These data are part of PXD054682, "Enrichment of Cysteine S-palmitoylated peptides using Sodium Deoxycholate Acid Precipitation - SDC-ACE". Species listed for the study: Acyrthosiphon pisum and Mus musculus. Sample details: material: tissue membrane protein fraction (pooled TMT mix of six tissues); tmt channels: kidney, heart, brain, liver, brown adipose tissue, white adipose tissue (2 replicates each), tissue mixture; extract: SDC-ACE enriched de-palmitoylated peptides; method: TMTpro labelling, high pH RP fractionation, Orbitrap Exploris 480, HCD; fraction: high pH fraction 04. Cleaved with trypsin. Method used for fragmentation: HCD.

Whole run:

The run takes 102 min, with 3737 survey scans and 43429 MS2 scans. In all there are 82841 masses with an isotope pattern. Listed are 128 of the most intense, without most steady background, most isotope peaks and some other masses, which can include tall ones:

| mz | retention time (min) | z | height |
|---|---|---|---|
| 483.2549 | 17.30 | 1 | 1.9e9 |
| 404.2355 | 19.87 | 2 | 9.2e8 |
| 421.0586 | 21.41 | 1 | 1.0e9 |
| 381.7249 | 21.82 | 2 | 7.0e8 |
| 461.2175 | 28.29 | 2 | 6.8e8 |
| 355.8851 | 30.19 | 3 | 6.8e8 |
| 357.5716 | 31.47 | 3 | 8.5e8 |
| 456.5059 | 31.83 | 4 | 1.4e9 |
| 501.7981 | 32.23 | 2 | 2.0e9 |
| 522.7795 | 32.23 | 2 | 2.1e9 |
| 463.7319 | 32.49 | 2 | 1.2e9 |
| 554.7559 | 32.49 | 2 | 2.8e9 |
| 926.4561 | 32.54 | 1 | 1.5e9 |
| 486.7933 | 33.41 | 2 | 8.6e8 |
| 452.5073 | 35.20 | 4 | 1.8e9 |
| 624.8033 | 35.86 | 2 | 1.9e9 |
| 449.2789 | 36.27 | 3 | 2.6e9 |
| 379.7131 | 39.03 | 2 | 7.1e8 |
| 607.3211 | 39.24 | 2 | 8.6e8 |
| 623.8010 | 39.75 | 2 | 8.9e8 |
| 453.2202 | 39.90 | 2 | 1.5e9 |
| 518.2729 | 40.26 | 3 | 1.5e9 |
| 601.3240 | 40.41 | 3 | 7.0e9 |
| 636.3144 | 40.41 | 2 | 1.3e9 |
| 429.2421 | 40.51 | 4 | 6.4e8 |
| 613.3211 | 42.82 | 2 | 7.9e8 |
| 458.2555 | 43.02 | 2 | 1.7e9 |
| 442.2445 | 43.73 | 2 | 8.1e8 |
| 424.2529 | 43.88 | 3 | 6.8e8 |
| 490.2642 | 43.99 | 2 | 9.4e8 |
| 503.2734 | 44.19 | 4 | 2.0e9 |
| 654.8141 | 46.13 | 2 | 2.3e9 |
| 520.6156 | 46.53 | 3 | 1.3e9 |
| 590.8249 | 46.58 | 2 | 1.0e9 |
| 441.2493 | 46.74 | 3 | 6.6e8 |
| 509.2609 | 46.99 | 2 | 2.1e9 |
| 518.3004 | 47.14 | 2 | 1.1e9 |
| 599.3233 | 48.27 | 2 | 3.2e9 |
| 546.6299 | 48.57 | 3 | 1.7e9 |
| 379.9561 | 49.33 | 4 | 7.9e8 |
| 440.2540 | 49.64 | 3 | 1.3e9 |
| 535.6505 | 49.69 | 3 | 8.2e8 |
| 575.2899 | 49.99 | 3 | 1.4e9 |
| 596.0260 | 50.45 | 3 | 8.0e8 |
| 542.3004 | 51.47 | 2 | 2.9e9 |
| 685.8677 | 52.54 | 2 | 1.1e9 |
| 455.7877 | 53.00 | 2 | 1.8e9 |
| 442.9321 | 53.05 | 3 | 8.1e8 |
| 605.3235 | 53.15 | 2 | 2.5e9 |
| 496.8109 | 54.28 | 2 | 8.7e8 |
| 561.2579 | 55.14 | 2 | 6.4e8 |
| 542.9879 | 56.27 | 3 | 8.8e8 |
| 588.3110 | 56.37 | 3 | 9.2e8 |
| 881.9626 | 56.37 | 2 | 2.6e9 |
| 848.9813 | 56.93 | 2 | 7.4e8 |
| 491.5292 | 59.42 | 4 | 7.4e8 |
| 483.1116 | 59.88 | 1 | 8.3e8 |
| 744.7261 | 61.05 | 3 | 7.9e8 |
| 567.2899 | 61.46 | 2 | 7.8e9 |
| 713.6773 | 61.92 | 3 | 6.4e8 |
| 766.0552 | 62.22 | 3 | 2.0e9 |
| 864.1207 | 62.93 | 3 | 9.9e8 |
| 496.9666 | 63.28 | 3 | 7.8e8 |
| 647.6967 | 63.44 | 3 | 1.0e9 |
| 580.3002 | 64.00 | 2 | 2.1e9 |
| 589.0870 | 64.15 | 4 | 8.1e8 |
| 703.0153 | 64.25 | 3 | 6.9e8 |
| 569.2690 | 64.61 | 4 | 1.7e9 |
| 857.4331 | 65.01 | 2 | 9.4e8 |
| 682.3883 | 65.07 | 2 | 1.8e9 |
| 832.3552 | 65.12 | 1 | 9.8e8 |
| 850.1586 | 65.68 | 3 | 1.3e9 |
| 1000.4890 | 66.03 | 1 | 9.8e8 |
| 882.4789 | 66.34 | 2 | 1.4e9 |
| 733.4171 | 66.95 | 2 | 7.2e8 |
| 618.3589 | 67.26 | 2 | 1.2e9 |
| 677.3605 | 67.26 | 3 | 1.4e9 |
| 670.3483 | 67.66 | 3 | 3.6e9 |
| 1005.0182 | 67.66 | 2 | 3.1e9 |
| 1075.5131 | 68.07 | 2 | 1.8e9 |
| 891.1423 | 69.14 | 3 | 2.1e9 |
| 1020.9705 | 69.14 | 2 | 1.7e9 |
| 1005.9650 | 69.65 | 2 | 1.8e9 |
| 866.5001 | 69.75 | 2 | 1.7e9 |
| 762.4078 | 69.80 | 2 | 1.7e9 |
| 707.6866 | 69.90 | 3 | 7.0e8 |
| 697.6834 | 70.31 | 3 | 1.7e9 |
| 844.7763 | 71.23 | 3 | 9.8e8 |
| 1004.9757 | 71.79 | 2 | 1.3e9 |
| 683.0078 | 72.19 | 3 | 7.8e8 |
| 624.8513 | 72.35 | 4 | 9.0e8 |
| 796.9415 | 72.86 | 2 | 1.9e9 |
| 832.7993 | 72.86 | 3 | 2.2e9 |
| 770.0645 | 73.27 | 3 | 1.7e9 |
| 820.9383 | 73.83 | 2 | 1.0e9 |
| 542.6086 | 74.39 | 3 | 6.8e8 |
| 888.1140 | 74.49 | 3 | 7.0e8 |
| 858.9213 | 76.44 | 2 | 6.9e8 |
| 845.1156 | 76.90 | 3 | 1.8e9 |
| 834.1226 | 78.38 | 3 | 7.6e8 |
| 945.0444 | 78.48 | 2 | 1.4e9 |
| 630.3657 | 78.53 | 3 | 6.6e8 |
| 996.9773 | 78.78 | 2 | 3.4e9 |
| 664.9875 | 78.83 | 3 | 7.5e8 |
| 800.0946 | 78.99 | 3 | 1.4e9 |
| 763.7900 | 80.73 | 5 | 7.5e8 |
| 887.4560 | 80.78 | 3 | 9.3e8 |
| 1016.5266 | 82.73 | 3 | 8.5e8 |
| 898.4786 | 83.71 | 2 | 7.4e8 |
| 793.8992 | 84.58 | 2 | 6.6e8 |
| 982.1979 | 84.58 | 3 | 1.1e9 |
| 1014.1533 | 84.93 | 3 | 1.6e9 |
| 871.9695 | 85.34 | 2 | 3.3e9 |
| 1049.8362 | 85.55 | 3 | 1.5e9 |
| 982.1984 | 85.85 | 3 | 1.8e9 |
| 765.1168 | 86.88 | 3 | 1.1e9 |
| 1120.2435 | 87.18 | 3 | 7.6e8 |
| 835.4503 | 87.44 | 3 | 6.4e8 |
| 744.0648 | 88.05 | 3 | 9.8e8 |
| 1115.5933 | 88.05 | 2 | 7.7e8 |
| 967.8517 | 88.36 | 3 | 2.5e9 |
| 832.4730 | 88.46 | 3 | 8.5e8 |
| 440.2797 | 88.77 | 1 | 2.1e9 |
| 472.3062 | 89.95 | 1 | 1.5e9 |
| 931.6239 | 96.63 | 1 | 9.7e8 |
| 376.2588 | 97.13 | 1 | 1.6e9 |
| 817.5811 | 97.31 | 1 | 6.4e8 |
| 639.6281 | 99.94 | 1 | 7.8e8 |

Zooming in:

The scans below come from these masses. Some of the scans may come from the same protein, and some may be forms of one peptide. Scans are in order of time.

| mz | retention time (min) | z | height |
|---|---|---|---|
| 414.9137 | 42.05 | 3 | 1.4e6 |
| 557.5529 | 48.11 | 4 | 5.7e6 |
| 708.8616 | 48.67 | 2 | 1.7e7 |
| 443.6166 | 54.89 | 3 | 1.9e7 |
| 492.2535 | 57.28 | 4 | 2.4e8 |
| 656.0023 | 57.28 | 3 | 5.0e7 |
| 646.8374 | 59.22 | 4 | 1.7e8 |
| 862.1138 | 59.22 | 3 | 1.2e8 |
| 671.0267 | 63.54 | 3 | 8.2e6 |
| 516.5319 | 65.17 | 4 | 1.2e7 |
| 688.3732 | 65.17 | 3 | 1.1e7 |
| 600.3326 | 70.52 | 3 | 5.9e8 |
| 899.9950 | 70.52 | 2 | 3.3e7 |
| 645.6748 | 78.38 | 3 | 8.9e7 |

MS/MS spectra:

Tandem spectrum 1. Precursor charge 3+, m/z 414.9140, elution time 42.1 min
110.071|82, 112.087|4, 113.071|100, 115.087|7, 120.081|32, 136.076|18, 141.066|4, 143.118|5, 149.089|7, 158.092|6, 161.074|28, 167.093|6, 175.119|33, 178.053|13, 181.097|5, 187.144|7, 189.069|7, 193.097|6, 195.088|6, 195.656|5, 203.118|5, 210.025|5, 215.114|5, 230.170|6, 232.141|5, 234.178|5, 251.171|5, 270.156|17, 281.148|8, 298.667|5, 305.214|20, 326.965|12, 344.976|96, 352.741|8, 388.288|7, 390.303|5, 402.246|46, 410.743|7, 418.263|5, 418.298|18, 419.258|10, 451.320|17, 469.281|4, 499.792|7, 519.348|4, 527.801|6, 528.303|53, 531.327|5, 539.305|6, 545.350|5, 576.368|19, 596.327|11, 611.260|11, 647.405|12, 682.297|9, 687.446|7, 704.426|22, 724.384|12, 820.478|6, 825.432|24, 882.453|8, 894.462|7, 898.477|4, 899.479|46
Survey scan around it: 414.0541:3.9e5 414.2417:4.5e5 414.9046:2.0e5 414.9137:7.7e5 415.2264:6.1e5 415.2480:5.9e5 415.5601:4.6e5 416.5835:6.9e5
Leading candidate: [+304.2071]-ITGAGHGIGR (0.99)
From: Estradiol 17-beta-dehydrogenase 11 (Hsd17b11, Q9EQ06) (or a close relative)
Fragment ions:
| m/z | ion |
|---|---|
| 110.071 | imm H |
| 112.087 | imm R-NH3 |
| 158.092 | y1-NH3 |
| 175.119 | y1 |
| 215.114 | y2-NH3 |
| 232.141 | y2 |
| 270.156 | y5 2+ |
| 298.667 | y6 2+ |
| 305.214 | whole tag |
| 390.303 | a1 |
| 402.246 | y4 |
| 418.298 | b1 |
| 519.348 | b2 |
| 539.305 | y5 |
| 576.368 | b3 |
| 596.327 | y6 |
| 647.405 | b4 |
| 704.426 | b5 |
| 724.384 | y8 |
| 825.432 | y9 |

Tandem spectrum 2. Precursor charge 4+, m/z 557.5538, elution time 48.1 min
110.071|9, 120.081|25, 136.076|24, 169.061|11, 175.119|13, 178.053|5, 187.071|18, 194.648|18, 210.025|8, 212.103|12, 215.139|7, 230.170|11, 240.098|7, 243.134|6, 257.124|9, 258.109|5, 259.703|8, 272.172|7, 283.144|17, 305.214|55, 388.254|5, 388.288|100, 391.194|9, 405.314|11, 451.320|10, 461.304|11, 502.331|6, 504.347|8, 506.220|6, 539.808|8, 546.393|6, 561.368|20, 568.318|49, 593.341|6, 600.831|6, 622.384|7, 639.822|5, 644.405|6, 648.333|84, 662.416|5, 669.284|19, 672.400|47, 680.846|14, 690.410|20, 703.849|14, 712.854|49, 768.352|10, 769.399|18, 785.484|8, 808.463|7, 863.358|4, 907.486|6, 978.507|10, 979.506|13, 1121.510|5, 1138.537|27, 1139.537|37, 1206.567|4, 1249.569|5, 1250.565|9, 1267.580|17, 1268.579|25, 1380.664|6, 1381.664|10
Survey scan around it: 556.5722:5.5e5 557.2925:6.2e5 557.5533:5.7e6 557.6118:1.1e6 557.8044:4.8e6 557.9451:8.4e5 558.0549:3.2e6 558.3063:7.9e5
Leading candidate: EGAK[+304.2071]LEC[+57.0215]GGGRWGNK[+304.2071] (0.99)
From: Aldehyde dehydrogenase 1A1 (Aldh1a1, P24549) (or a close relative)
Fragment ions:
| m/z | ion |
|---|---|
| 169.061 | b2-H2O |
| 187.071 | b2 |
| 240.098 | b3-H2O |
| 258.109 | b3 |
| 305.214 | whole tag |
| 451.320 | y1 |
| 539.808 | y7 2+ |
| 561.368 | int. GAK[+304.2071] |
| 568.318 | y8 2+ |
| 622.384 | y3 |
| 639.822 | y9-NH3 2+ |
| 648.333 | y9 2+ |
| 662.416 | a4 |
| 672.400 | b4-H2O |
| 690.410 | b4 |
| 703.849 | y10-H2O 2+ |
| 712.854 | y10 2+ |
| 769.399 | y11 2+ |
| 785.484 | b5-H2O |
| 808.463 | y4 |

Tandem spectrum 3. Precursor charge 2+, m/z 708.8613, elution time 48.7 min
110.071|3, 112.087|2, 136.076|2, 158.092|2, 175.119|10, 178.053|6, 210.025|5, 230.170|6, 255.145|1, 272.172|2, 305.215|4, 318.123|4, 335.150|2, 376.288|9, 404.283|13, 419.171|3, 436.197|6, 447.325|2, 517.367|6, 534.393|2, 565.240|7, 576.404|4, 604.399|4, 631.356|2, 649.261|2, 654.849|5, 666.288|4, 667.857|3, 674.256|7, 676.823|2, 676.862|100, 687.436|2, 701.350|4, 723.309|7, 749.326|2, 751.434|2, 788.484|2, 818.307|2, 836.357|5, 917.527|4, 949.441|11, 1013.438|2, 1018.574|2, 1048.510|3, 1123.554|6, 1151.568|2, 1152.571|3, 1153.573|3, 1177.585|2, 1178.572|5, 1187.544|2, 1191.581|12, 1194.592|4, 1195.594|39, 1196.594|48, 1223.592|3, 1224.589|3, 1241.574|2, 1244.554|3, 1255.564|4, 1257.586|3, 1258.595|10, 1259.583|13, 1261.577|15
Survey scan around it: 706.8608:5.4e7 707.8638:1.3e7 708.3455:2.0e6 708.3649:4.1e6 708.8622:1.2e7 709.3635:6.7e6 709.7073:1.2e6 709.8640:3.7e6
Leading candidate: [+304.2071]-VLSM[+15.9949]TETC[+57.0215]R (0.99)
From: 26S proteasome non-ATPase regulatory subunit 1 (Psmd1, Q3TXS7)
Fragment ions:
| m/z | ion |
|---|---|
| 112.087 | imm R-NH3 |
| 158.092 | y1-NH3 |
| 175.119 | y1 |
| 305.215 | whole tag |
| 318.123 | y2-NH3 |
| 335.150 | y2 |
| 376.288 | a1 |
| 404.283 | b1 |
| 419.171 | y3-NH3 |
| 436.197 | y3 |
| 517.367 | b2 |
| 565.240 | y4 |
| 576.404 | a3 |
| 604.399 | b3 |
| 649.261 | y5-NH3 |
| 666.288 | y5 |
| 676.862 | parent-CH4SO 2+ |
| 687.436 | b4-CH4SO |
| 749.326 | y6-CH4SO |
| 751.434 | b4 |
| 788.484 | b5-CH4SO |
| 836.357 | y7-CH4SO |
| 917.527 | b6-CH4SO |
| 949.441 | y8-CH4SO |
| 1013.438 | y8 |
| 1018.574 | b7-CH4SO |
| 1224.589 | b8-H2O |

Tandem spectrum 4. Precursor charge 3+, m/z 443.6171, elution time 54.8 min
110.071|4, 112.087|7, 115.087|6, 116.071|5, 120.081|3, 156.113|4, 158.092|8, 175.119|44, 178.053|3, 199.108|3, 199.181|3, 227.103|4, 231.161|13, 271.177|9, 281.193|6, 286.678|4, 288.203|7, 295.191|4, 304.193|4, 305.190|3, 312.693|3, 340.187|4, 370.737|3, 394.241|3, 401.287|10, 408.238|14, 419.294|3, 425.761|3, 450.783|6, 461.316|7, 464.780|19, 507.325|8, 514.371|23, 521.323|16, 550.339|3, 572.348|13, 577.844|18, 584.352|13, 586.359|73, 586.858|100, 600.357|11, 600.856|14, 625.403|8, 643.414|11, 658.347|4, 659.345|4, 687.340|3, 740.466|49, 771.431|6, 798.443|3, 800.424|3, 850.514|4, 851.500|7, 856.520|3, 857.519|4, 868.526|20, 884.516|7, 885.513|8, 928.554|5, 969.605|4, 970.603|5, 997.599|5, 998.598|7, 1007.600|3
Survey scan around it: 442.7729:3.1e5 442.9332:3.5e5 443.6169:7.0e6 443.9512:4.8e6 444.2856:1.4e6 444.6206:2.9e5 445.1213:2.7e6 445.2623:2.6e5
Leading candidate: [+304.2071]-RQPELILR (0.99)
From: Leukotriene-B4 omega-hydroxylase 3 (Cyp4f14, Q9EP75)
Fragment ions:
| m/z | ion |
|---|---|
| 112.087 | imm R-NH3 |
| 158.092 | y1-NH3 |
| 175.119 | y1 |
| 199.108 | int. PE-CO |
| 227.103 | int. PE |
| 231.161 | b1 2+ |
| 271.177 | y2-NH3 |
| 286.678 | b2-NH3 2+ |
| 288.203 | y2 |
| 295.191 | b2 2+ |
| 340.187 | int. PEL |
| 370.737 | y6 2+ |
| 401.287 | y3 |
| 408.238 | b4 2+ |
| 425.761 | y7-H2O 2+ |
| 461.316 | b1 |
| 464.780 | b5 2+ |
| 514.371 | y4 |
| 521.323 | b6 2+ |
| 572.348 | b2-NH3 |
| 625.403 | y5-H2O |
| 643.414 | y5 |
| 740.466 | y6 |
| 798.443 | b4-NH3 |
| 850.514 | y7-H2O |
| 851.500 | y7-NH3 |
| 868.526 | y7 |
| 928.554 | b5 |

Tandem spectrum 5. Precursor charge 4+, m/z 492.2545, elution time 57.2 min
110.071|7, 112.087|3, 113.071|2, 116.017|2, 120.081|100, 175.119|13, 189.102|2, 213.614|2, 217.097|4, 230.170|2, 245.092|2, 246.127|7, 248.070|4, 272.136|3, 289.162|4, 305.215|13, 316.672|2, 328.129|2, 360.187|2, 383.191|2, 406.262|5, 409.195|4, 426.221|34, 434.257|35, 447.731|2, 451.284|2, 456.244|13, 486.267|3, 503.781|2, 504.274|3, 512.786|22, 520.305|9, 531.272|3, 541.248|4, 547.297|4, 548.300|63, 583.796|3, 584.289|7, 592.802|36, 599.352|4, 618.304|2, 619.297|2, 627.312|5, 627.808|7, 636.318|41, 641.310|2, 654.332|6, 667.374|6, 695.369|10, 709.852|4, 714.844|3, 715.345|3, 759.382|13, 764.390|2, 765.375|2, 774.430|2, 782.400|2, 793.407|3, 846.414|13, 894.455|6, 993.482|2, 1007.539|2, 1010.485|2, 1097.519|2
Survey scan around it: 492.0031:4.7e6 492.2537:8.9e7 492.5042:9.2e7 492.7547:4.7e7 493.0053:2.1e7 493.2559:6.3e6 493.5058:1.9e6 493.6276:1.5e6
Leading candidate: [+304.2071]-ENFSC[+57.0215]LTRLDHNR (0.99)
From: Malate dehydrogenase, cytoplasmic (Mdh1, P14152)
Fragment ions:
| m/z | ion |
|---|---|
| 110.071 | imm H |
| 112.087 | imm R-NH3 |
| 120.081 | imm F |
| 175.119 | y1 |
| 213.614 | y3 2+ |
| 248.070 | int. SC[+57.0215] |
| 272.136 | y2-NH3 |
| 289.162 | y2 |
| 305.215 | whole tag |
| 406.262 | a1 |
| 409.195 | y3-NH3 |
| 426.221 | y3 |
| 434.257 | b1 |
| 447.731 | y7-NH3 2+ |
| 456.244 | y7 2+ |
| 486.267 | int. TRLD |
| 503.781 | y8-H2O 2+ |
| 504.274 | y8-NH3 2+ |
| 512.786 | y8 2+ |
| 520.305 | a2 |
| 531.272 | b2-NH3 |
| 541.248 | y4 |
| 548.300 | b2 |
| 583.796 | y9-H2O 2+ |
| 584.289 | y9-NH3 2+ |
| 592.802 | y9 2+ |
| 627.312 | y10-H2O 2+ |
| 627.808 | y10-NH3 2+ |
| 636.318 | y10 2+ |
| 654.332 | y5 |
| 667.374 | a3 |
| 695.369 | b3 |
| 709.852 | y11 2+ |
| 764.390 | b4-H2O |
| 765.375 | b4-NH3 |
| 782.400 | b4 |
| 793.407 | y6-NH3 |
| 894.455 | y7-NH3 |
| 1007.539 | y8-NH3 |

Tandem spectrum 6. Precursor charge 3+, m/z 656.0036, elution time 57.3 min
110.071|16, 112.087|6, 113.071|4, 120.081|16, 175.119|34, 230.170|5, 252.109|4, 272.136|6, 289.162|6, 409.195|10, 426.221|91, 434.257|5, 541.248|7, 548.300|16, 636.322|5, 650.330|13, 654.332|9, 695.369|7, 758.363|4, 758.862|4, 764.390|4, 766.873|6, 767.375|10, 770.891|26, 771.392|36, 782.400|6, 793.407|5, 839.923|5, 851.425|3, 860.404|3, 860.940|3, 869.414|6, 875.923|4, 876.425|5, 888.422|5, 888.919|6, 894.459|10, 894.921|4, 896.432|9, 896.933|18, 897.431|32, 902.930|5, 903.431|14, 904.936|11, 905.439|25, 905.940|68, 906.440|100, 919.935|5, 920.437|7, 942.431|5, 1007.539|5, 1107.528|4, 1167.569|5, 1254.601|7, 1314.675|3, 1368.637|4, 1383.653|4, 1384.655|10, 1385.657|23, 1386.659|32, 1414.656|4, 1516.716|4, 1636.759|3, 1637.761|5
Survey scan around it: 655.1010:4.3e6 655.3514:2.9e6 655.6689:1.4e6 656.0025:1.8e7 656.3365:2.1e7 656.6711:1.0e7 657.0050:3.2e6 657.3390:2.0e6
The same neutral mass as scan 5, in a different charge state and at about the same time. Recurring here: that scan's b3, b4, y1, y2, y3, y4, y5 and y10 2+.
Leading candidate: [+304.2071]-ENFSC[+57.0215]LTRLDHNR (0.99)
From: Malate dehydrogenase, cytoplasmic (Mdh1, P14152)
Fragment ions:
| m/z | ion |
|---|---|
| 110.071 | imm H |
| 112.087 | imm R-NH3 |
| 120.081 | imm F |
| 175.119 | y1 |
| 252.109 | int. HN |
| 272.136 | y2-NH3 |
| 289.162 | y2 |
| 409.195 | y3-NH3 |
| 426.221 | y3 |
| 434.257 | b1 |
| 541.248 | y4 |
| 548.300 | b2 |
| 636.322 | y10 2+ |
| 650.330 | parent-NH3 3+ |
| 654.332 | y5 |
| 695.369 | b3 |
| 758.363 | y12-NH3 2+ |
| 758.862 | y12-NH3 2+ 13C |
| 764.390 | b4-H2O |
| 766.873 | y12 2+ |
| 767.375 | y12 2+ 13C |
| 770.891 | b10 2+ |
| 771.392 | b10 2+ 13C |
| 782.400 | b4 |
| 793.407 | y6-NH3 |
| 894.459 | y7-NH3 |
| 942.431 | b5 |
| 1007.539 | y8-NH3 |
| 1167.569 | y9-NH3 |
| 1254.601 | y10-NH3 |

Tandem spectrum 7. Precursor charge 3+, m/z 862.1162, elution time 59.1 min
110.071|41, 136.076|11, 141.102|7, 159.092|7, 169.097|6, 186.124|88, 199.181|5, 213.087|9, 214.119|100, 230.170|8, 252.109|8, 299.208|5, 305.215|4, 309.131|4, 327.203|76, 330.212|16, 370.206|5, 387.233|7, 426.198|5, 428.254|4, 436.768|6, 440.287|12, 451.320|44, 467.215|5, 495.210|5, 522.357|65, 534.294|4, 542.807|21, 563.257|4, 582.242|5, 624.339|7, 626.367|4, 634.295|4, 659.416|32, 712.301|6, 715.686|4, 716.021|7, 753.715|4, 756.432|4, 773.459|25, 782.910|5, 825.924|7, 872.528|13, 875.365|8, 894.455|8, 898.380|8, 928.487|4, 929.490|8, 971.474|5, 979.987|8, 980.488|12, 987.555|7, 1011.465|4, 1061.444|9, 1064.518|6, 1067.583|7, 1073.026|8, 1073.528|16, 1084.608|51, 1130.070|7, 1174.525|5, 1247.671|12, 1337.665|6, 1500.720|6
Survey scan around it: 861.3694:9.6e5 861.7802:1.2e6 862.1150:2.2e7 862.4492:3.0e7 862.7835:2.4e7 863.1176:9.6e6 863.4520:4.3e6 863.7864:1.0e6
Leading candidate: NVIIWGNHSSTQYPDVNHAK[+304.2071] (0.99)
From: Malate dehydrogenase, cytoplasmic (Mdh1, P14152)
Fragment ions:
| m/z | ion |
|---|---|
| 110.071 | imm H |
| 136.076 | imm Y |
| 159.092 | imm W |
| 186.124 | a2 |
| 213.087 | int. PD |
| 214.119 | b2 |
| 252.109 | int. NH |
| 299.208 | a3 |
| 305.215 | whole tag |
| 309.131 | int. GNH |
| 327.203 | b3 |
| 330.212 | y3 2+ |
| 387.233 | y4 2+ |
| 426.198 | int. PDVN |
| 428.254 | y5-NH3 2+ |
| 436.768 | y5 2+ |
| 440.287 | b4 |
| 451.320 | y1 |
| 495.210 | int. WGNH |
| 522.357 | y2 |
| 534.294 | y7-NH3 2+ |
| 542.807 | y7 2+ |
| 563.257 | int. PDVNH |
| 624.339 | y8 2+ |
| 626.367 | b5 |
| 634.295 | int. PDVNHA |
| 659.416 | y3 |
| 756.432 | y4-NH3 |
| 773.459 | y4 |
| 825.924 | y12 2+ |
| 872.528 | y5 |
| 894.455 | y13 2+ |
| 971.474 | y15-NH3 2+ |
| 979.987 | y15 2+ |
| 980.488 | y15 2+ 13C |
| 987.555 | y6 |
| 1064.518 | y16-NH3 2+ |
| 1067.583 | y7-NH3 |
| 1073.026 | y16 2+ |
| 1073.528 | y16 2+ 13C |
| 1084.608 | y7 |
| 1247.671 | y8 |
| 1337.665 | b12 |
| 1500.720 | b13 |

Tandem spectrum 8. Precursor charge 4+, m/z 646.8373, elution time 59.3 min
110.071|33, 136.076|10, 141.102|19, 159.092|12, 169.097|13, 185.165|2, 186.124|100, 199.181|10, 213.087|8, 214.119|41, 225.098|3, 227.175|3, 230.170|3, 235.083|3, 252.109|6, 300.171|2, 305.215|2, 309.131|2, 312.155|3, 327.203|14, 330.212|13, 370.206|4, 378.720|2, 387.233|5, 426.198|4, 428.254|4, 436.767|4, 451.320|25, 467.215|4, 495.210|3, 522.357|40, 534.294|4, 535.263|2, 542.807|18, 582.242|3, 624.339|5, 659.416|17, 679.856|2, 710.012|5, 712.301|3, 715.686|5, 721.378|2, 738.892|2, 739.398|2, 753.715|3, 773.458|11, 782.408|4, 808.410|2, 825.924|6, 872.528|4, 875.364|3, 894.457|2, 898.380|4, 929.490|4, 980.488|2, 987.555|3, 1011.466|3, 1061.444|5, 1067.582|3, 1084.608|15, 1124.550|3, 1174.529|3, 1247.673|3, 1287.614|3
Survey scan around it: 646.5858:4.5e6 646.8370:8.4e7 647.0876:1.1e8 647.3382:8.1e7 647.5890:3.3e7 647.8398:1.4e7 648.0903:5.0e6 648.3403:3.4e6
The same neutral mass as scan 7, in a different charge state and at about the same time. Shared peaks include that scan's y5 2+, y6, y7, y7 2+, y8, y8 2+, y12 2+ and y13 2+.
Leading candidate: NVIIWGNHSSTQYPDVNHAK[+304.2071] (0.99)
From: Malate dehydrogenase, cytoplasmic (Mdh1, P14152)
Fragment ions:
| m/z | ion |
|---|---|
| 110.071 | imm H |
| 136.076 | imm Y |
| 159.092 | imm W |
| 186.124 | a2 |
| 199.181 | int. II-CO |
| 213.087 | int. PD |
| 214.119 | b2 |
| 225.098 | int. HS |
| 227.175 | int. II |
| 252.109 | int. NH |
| 300.171 | int. IW |
| 305.215 | whole tag |
| 309.131 | int. GNH |
| 312.155 | int. PDV |
| 327.203 | b3 |
| 330.212 | y3 2+ |
| 378.720 | y4-NH3 2+ |
| 387.233 | y4 2+ |
| 426.198 | int. PDVN |
| 428.254 | y5-NH3 2+ |
| 436.767 | y5 2+ |
| 451.320 | y1 |
| 495.210 | int. WGNH |
| 522.357 | y2 |
| 534.294 | y7-NH3 2+ |
| 542.807 | y7 2+ |
| 624.339 | y8 2+ |
| 659.416 | y3 |
| 679.856 | y9-NH3 2+ |
| 715.686 | y16 3+ |
| 738.892 | y10 2+ |
| 739.398 | y10 2+ 13C |
| 773.458 | y4 |
| 782.408 | y11 2+ |
| 825.924 | y12 2+ |
| 872.528 | y5 |
| 894.457 | y13 2+ |
| 987.555 | y6 |
| 1067.582 | y7-NH3 |
| 1084.608 | y7 |
| 1247.673 | y8 |

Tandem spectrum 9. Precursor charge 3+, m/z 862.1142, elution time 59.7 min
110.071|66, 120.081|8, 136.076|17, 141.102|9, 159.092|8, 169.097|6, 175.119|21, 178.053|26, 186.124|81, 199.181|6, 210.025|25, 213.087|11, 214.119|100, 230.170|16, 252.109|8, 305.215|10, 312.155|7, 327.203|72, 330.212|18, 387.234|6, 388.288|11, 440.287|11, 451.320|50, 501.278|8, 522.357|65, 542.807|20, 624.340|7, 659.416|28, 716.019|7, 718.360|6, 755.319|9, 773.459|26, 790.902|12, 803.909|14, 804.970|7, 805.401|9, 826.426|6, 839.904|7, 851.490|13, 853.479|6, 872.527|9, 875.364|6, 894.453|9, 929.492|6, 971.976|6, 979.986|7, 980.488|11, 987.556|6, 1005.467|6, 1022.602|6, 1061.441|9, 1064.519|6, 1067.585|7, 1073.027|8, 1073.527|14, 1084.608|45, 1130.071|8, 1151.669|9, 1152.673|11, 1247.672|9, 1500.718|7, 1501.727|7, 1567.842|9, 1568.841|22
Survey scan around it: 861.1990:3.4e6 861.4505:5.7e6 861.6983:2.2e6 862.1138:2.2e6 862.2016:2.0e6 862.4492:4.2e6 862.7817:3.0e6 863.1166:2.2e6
The same neutral mass as scan 8, in a different charge state and at about the same time. The peaks in common include that scan's y4 2+, y5, y6, y7, y7 2+, y8, y8 2+ and y13 2+.
Leading candidate: NVIIWGNHSSTQYPDVNHAK[+304.2071] (0.99)
From: Malate dehydrogenase, cytoplasmic (Mdh1, P14152)
Fragment ions:
| m/z | ion |
|---|---|
| 110.071 | imm H |
| 136.076 | imm Y |
| 159.092 | imm W |
| 186.124 | a2 |
| 213.087 | int. PD |
| 214.119 | b2 |
| 252.109 | int. NH |
| 305.215 | whole tag |
| 312.155 | int. PDV |
| 327.203 | b3 |
| 330.212 | y3 2+ |
| 387.234 | y4 2+ |
| 440.287 | b4 |
| 451.320 | y1 |
| 522.357 | y2 |
| 542.807 | y7 2+ |
| 624.340 | y8 2+ |
| 659.416 | y3 |
| 773.459 | y4 |
| 872.527 | y5 |
| 894.453 | y13 2+ |
| 979.986 | y15 2+ |
| 980.488 | y15 2+ 13C |
| 987.556 | y6 |
| 1064.519 | y16-NH3 2+ |
| 1067.585 | y7-NH3 |
| 1073.027 | y16 2+ |
| 1073.527 | y16 2+ 13C |
| 1084.608 | y7 |
| 1247.672 | y8 |
| 1500.718 | b13 |
| 1501.727 | b13 13C |

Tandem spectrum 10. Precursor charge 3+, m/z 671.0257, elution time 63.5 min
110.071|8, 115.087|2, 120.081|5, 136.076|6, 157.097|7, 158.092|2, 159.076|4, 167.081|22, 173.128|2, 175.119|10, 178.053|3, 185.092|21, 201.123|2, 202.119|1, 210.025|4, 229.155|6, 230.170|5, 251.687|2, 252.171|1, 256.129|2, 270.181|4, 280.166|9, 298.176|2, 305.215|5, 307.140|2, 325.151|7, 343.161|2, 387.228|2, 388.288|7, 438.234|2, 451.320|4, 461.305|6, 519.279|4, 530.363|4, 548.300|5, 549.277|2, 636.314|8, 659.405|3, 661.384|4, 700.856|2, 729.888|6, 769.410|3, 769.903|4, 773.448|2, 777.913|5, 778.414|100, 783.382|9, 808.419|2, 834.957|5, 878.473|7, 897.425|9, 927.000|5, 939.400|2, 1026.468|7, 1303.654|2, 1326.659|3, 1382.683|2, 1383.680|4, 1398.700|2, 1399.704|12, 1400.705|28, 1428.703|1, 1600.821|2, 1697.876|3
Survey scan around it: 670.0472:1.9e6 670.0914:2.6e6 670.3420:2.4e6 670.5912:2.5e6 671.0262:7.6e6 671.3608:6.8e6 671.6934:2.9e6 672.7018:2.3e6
Leading candidate: SAPSIPK[+304.2071]ENFSC[+57.0215]LTR (0.99)
From: Malate dehydrogenase, cytoplasmic (Mdh1, P14152)
Fragment ions:
| m/z | ion |
|---|---|
| 120.081 | imm F |
| 157.097 | int. PS-CO |
| 158.092 | y1-NH3 |
| 159.076 | b2 |
| 167.081 | int. PS-H2O |
| 173.128 | int. SI-CO |
| 175.119 | y1 |
| 185.092 | int. PS |
| 201.123 | int. SI |
| 256.129 | b3 |
| 280.166 | int. PSI-H2O |
| 298.176 | int. PSI |
| 305.215 | whole tag |
| 325.151 | b4-H2O |
| 343.161 | b4 |
| 438.234 | b5-H2O |
| 530.363 | int. PK[+304.2071] |
| 549.277 | y4 |
| 636.314 | y5 |
| 659.405 | int. PK[+304.2071]E |
| 729.888 | y9 2+ |
| 769.410 | y10-H2O 2+ |
| 769.903 | y10-NH3 2+ |
| 773.448 | int. PK[+304.2071]EN |
| 778.414 | y10 2+ |
| 783.382 | y6 |
| 834.957 | y11 2+ |
| 878.473 | y12 2+ |
| 897.425 | y7 |
| 927.000 | y13 2+ |
| 1026.468 | y8 |

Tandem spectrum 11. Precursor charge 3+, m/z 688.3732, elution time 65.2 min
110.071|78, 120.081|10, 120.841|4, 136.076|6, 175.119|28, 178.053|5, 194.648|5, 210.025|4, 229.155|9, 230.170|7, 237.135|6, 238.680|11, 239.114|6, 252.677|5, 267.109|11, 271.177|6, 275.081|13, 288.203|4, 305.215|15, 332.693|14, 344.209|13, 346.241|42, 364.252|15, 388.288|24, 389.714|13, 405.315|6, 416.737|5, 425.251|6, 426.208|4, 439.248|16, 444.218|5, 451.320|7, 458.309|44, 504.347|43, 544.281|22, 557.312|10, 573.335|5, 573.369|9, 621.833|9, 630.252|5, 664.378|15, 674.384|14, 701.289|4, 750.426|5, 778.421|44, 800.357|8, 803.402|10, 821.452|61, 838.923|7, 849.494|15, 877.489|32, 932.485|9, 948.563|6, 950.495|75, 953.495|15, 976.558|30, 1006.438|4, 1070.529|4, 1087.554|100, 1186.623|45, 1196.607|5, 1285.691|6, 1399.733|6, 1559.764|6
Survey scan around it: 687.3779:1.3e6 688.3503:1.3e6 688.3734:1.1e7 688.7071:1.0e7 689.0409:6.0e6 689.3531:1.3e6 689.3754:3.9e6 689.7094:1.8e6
Leading candidate: [+304.2071]-KAC[+57.0215]NVVHEFTDAVIR (0.55); K[+304.2071]AC[+57.0215]NVVHEFTDAVIR (0.45)
From: Leukotriene-B4 omega-hydroxylase 3 (Cyp4f14, Q9EP75)
Fragment ions (best match):
| m/z | ion |
|---|---|
| 110.071 | imm H |
| 120.081 | imm F |
| 175.119 | y1 |
| 237.135 | int. VH |
| 239.114 | int. HE-CO |
| 252.677 | b2 2+ |
| 267.109 | int. HE |
| 271.177 | y2-NH3 |
| 275.081 | int. C[+57.0215]N |
| 288.203 | y2 |
| 305.215 | whole tag |
| 332.693 | b3 2+ |
| 389.714 | b4 2+ |
| 405.315 | a1 |
| 439.248 | b5 2+ |
| 458.309 | y4 |
| 504.347 | b2 |
| 544.281 | y9 2+ |
| 557.312 | b7 2+ |
| 573.335 | y5 |
| 621.833 | b8 2+ |
| 664.378 | b3 |
| 674.384 | y6 |
| 750.426 | a4 |
| 778.421 | b4 |
| 803.402 | b11 2+ |
| 821.452 | y7 |
| 838.923 | b12 2+ |
| 849.494 | a5 |
| 877.489 | b5 |
| 932.485 | y8-H2O |
| 948.563 | a6 |
| 950.495 | y8 |
| 976.558 | b6 |
| 1070.529 | y9-NH3 |
| 1087.554 | y9 |
| 1186.623 | y10 |
| 1285.691 | y11 |
| 1399.733 | y12 |
| 1559.764 | y13 |

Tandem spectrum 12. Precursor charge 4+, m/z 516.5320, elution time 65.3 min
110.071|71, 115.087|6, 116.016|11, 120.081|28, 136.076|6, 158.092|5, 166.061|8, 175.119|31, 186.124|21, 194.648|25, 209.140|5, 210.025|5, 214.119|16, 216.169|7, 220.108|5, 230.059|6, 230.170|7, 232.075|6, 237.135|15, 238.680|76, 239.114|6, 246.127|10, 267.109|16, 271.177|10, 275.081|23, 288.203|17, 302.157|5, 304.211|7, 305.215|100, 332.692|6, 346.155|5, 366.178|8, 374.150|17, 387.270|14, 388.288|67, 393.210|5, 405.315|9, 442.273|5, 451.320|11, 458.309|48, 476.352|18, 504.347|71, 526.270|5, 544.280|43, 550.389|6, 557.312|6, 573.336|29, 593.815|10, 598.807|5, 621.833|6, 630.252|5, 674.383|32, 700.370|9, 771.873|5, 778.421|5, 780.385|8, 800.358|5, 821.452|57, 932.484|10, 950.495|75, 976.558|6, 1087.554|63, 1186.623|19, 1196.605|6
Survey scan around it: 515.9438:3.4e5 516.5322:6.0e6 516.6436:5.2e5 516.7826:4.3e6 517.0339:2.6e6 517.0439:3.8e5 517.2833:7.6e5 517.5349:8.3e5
Leading candidate: [+304.2071]-KAC[+57.0215]NVVHEFTDAVIR (0.60); K[+304.2071]AC[+57.0215]NVVHEFTDAVIR (0.40)
From: Leukotriene-B4 omega-hydroxylase 3 (Cyp4f14, Q9EP75)
Fragment ions (best match):
| m/z | ion |
|---|---|
| 110.071 | imm H |
| 120.081 | imm F |
| 158.092 | y1-NH3 |
| 175.119 | y1 |
| 186.124 | int. NV-CO |
| 209.140 | int. VH-CO |
| 214.119 | int. NV |
| 232.075 | int. AC[+57.0215] |
| 237.135 | int. VH |
| 239.114 | int. HE-CO |
| 267.109 | int. HE |
| 271.177 | y2-NH3 |
| 275.081 | int. C[+57.0215]N |
| 288.203 | y2 |
| 305.215 | whole tag |
| 332.692 | b3 2+ |
| 366.178 | int. VHE |
| 374.150 | int. C[+57.0215]NV |
| 387.270 | y3 |
| 405.315 | a1 |
| 458.309 | y4 |
| 476.352 | a2 |
| 504.347 | b2 |
| 544.280 | y9 2+ |
| 557.312 | b7 2+ |
| 573.336 | y5 |
| 593.815 | y10 2+ |
| 621.833 | b8 2+ |
| 674.383 | y6 |
| 700.370 | y12 2+ |
| 771.873 | y13-NH3 2+ |
| 778.421 | b4 |
| 780.385 | y13 2+ |
| 821.452 | y7 |
| 932.484 | y8-H2O |
| 950.495 | y8 |
| 976.558 | b6 |
| 1087.554 | y9 |
| 1186.623 | y10 |

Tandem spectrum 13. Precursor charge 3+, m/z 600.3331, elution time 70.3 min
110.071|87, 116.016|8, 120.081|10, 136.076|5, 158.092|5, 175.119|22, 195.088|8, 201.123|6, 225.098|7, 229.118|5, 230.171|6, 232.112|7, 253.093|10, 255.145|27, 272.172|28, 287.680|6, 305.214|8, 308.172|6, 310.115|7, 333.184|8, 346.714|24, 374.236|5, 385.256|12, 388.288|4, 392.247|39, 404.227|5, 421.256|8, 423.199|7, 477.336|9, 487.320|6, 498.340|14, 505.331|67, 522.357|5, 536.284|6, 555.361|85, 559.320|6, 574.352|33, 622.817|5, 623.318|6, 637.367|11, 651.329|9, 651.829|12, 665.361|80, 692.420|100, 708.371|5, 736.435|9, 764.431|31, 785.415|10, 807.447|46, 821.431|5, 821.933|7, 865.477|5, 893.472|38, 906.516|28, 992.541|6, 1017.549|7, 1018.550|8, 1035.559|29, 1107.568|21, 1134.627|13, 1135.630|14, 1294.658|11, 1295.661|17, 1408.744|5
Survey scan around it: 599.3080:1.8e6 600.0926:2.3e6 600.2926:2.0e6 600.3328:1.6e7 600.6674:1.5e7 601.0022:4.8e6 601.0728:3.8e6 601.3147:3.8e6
Leading candidate: [+304.2071]-SIC[+57.0215]VEVDHGLLPR (0.99)
From: Thyroid hormone-inducible hepatic protein (Thrsp, Q62264)
Fragment ions:
| m/z | ion |
|---|---|
| 110.071 | imm H |
| 158.092 | y1-NH3 |
| 175.119 | y1 |
| 195.088 | int. HG |
| 201.123 | int. VE-CO |
| 225.098 | int. DH-CO |
| 229.118 | int. VE |
| 253.093 | int. DH |
| 255.145 | y2-NH3 |
| 272.172 | y2 |
| 305.214 | whole tag |
| 308.172 | int. HGL |
| 310.115 | int. DHG |
| 346.714 | y6 2+ |
| 385.256 | y3 |
| 392.247 | b1 |
| 404.227 | y7 2+ |
| 421.256 | int. HGLL |
| 423.199 | int. DHGL |
| 477.336 | a2 |
| 487.320 | b2-H2O |
| 498.340 | y4 |
| 505.331 | b2 |
| 555.361 | y5 |
| 622.817 | b8 2+ |
| 623.318 | b8 2+ 13C |
| 637.367 | a3 |
| 651.329 | b9 2+ |
| 651.829 | b9 2+ 13C |
| 665.361 | b3 |
| 692.420 | y6 |
| 736.435 | a4 |
| 764.431 | b4 |
| 807.447 | y7 |
| 865.477 | a5 |
| 893.472 | b5 |
| 906.516 | y8 |
| 992.541 | b6 |
| 1017.549 | y9-H2O |
| 1018.550 | y9-H2O 13C |
| 1035.559 | y9 |
| 1107.568 | b7 |
| 1134.627 | y10 |
| 1135.630 | y10 13C |
| 1294.658 | y11 |
| 1295.661 | y11 13C |

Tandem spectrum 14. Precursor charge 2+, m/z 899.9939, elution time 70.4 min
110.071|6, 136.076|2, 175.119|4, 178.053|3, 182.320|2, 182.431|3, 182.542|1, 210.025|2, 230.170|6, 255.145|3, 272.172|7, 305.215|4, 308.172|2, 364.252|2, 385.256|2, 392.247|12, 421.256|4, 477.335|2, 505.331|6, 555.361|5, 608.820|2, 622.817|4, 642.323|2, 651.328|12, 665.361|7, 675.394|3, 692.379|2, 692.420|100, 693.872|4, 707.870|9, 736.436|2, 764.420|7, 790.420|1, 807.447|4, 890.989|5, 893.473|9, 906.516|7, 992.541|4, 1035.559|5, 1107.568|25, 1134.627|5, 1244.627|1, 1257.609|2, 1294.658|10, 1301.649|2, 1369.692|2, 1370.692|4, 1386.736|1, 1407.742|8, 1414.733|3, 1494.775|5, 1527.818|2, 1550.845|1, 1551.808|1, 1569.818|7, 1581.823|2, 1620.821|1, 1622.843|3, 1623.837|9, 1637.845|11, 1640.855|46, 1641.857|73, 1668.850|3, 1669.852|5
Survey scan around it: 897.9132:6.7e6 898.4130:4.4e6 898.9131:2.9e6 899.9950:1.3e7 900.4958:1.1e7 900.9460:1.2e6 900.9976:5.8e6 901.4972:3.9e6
Same neutral mass as scan 13, at another charge and at about the same time. The peaks in common include that scan's y3, y5, y6, y7, y8, y9, y10 and y11.
Leading candidate: [+304.2071]-SIC[+57.0215]VEVDHGLLPR (0.99)
From: Thyroid hormone-inducible hepatic protein (Thrsp, Q62264)
Fragment ions:
| m/z | ion |
|---|---|
| 110.071 | imm H |
| 175.119 | y1 |
| 255.145 | y2-NH3 |
| 272.172 | y2 |
| 305.215 | whole tag |
| 308.172 | int. HGL |
| 364.252 | a1 |
| 385.256 | y3 |
| 392.247 | b1 |
| 421.256 | int. HGLL |
| 477.335 | a2 |
| 505.331 | b2 |
| 555.361 | y5 |
| 622.817 | b8 2+ |
| 642.323 | b9-H2O 2+ |
| 651.328 | b9 2+ |
| 665.361 | b3 |
| 675.394 | y6-NH3 |
| 692.420 | y6 |
| 707.870 | b10 2+ |
| 790.420 | y7-NH3 |
| 807.447 | y7 |
| 890.989 | parent-H2O 2+ |
| 893.473 | b5 |
| 906.516 | y8 |
| 992.541 | b6 |
| 1035.559 | y9 |
| 1107.568 | b7 |
| 1134.627 | y10 |
| 1244.627 | b8 |
| 1294.658 | y11 |
| 1301.649 | b9 |
| 1386.736 | a10 |
| 1407.742 | y12 |
| 1414.733 | b10 |
| 1527.818 | b11 |

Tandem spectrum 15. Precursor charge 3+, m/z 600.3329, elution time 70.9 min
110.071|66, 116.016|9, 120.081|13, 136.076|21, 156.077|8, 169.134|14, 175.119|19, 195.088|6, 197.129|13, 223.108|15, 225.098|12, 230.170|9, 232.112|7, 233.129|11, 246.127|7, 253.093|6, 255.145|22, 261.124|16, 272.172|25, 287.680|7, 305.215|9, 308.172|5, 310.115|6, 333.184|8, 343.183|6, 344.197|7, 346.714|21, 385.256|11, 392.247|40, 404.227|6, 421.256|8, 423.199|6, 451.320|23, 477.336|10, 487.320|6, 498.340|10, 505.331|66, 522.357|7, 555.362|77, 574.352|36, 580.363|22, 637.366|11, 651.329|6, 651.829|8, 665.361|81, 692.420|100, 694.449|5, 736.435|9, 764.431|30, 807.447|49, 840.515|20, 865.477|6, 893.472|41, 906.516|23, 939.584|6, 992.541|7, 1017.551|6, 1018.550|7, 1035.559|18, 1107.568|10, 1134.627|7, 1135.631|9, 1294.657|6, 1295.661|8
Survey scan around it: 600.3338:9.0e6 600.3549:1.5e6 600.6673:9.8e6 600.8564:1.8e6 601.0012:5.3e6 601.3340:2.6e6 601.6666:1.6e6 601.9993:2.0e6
The same precursor as scan 13. The peaks in common include scan 13's y6, y6 2+, y7, y7 2+, y8, y9, y10 and y11.
Leading candidate: [+304.2071]-SIC[+57.0215]VEVDHGLLPR (0.99)
From: Thyroid hormone-inducible hepatic protein (Thrsp, Q62264)
Fragment ions:
| m/z | ion |
|---|---|
| 110.071 | imm H |
| 175.119 | y1 |
| 195.088 | int. HG |
| 225.098 | int. DH-CO |
| 253.093 | int. DH |
| 255.145 | y2-NH3 |
| 272.172 | y2 |
| 305.215 | whole tag |
| 308.172 | int. HGL |
| 310.115 | int. DHG |
| 346.714 | y6 2+ |
| 385.256 | y3 |
| 392.247 | b1 |
| 404.227 | y7 2+ |
| 421.256 | int. HGLL |
| 423.199 | int. DHGL |
| 477.336 | a2 |
| 487.320 | b2-H2O |
| 498.340 | y4 |
| 505.331 | b2 |
| 555.362 | y5 |
| 637.366 | a3 |
| 651.329 | b9 2+ |
| 651.829 | b9 2+ 13C |
| 665.361 | b3 |
| 692.420 | y6 |
| 736.435 | a4 |
| 764.431 | b4 |
| 807.447 | y7 |
| 865.477 | a5 |
| 893.472 | b5 |
| 906.516 | y8 |
| 992.541 | b6 |
| 1017.551 | y9-H2O |
| 1018.550 | y9-H2O 13C |
| 1035.559 | y9 |
| 1107.568 | b7 |
| 1134.627 | y10 |
| 1135.631 | y10 13C |
| 1294.657 | y11 |
| 1295.661 | y11 13C |

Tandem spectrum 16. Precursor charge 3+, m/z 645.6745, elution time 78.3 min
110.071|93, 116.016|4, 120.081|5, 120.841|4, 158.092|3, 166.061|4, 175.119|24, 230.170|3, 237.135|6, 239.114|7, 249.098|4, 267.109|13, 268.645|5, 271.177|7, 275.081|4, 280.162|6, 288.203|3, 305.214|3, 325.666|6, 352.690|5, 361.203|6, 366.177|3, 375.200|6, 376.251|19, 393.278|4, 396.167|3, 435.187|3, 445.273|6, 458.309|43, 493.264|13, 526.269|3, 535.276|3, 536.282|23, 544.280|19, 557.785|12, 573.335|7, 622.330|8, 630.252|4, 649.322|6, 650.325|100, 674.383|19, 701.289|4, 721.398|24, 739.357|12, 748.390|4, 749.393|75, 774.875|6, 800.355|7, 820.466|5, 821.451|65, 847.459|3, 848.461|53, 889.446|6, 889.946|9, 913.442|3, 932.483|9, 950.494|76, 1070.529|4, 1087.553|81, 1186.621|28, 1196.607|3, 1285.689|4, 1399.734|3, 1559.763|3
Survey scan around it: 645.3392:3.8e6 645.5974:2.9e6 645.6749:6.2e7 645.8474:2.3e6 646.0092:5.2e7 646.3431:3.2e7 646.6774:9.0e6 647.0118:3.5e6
Leading candidate: [+304.2071]-AC[+57.0215]NVVHEFTDAVIR (0.99)
From: Leukotriene-B4 omega-hydroxylase 3 (Cyp4f14, Q9EP75)
Fragment ions:
| m/z | ion |
|---|---|
| 110.071 | imm H |
| 120.081 | imm F |
| 158.092 | y1-NH3 |
| 175.119 | y1 |
| 237.135 | int. VH |
| 239.114 | int. HE-CO |
| 249.098 | int. HE-H2O |
| 267.109 | int. HE |
| 271.177 | y2-NH3 |
| 275.081 | int. C[+57.0215]N |
| 288.203 | y2 |
| 305.214 | whole tag |
| 366.177 | int. VHE |
| 376.251 | b1 |
| 435.187 | int. FTDA |
| 458.309 | y4 |
| 493.264 | b6 2+ |
| 535.276 | y9-H2O 2+ |
| 536.282 | b2 |
| 544.280 | y9 2+ |
| 557.785 | b7 2+ |
| 573.335 | y5 |
| 622.330 | a3 |
| 650.325 | b3 |
| 674.383 | y6 |
| 721.398 | a4 |
| 739.357 | b10 2+ |
| 749.393 | b4 |
| 774.875 | b11 2+ |
| 820.466 | a5 |
| 821.451 | y7 |
| 848.461 | b5 |
| 932.483 | y8-H2O |
| 950.494 | y8 |
| 1070.529 | y9-NH3 |
| 1087.553 | y9 |
| 1186.621 | y10 |
| 1285.689 | y11 |
| 1399.734 | y12 |
| 1559.763 | y13 |

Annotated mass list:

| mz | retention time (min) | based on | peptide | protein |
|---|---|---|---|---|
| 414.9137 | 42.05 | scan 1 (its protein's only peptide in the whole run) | [+304.2071]-ITGAGHGIGR | Hsd17b11 (or a close relative) (rests on one peptide) |
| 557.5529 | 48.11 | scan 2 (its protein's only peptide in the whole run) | EGAK[+304.2071]LEC[+57.0215]GGGRWGNK[+304.2071] | Aldh1a1 (or a close relative) (rests on one peptide) |
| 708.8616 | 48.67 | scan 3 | [+304.2071]-VLSM[+15.9949]TETC[+57.0215]R | Psmd1 |
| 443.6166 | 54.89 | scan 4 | [+304.2071]-RQPELILR | Cyp4f14 |
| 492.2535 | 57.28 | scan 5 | [+304.2071]-ENFSC[+57.0215]LTRLDHNR | Mdh1 |
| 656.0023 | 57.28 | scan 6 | [+304.2071]-ENFSC[+57.0215]LTRLDHNR | Mdh1 |
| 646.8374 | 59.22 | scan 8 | NVIIWGNHSSTQYPDVNHAK[+304.2071] | Mdh1 |
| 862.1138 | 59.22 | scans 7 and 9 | NVIIWGNHSSTQYPDVNHAK[+304.2071] | Mdh1 |
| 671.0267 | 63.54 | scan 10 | SAPSIPK[+304.2071]ENFSC[+57.0215]LTR | Mdh1 |
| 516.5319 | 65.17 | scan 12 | [+304.2071]-KAC[+57.0215]NVVHEFTDAVIR (site uncertain) | Cyp4f14 |
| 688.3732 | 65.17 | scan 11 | [+304.2071]-KAC[+57.0215]NVVHEFTDAVIR (site uncertain) | Cyp4f14 |
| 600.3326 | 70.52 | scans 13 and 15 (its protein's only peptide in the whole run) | [+304.2071]-SIC[+57.0215]VEVDHGLLPR | Thrsp (rests on one peptide) |
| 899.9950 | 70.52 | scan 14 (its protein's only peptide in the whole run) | [+304.2071]-SIC[+57.0215]VEVDHGLLPR | Thrsp (rests on one peptide) |
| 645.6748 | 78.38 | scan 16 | [+304.2071]-AC[+57.0215]NVVHEFTDAVIR | Cyp4f14 |

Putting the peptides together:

- Scans 4, 11, 12 and 16: 3 peptides of Leukotriene-B4 omega-hydroxylase 3 (Cyp4f14, Q9EP75). These scans cover residues 258-272 and 500-507 of its 524 residues.
- Scans 5, 6, 7, 8, 9 and 10: 3 peptides of Malate dehydrogenase, cytoplasmic (Mdh1, P14152). These scans cover residues 143-162 and 180-199 of its 334 residues.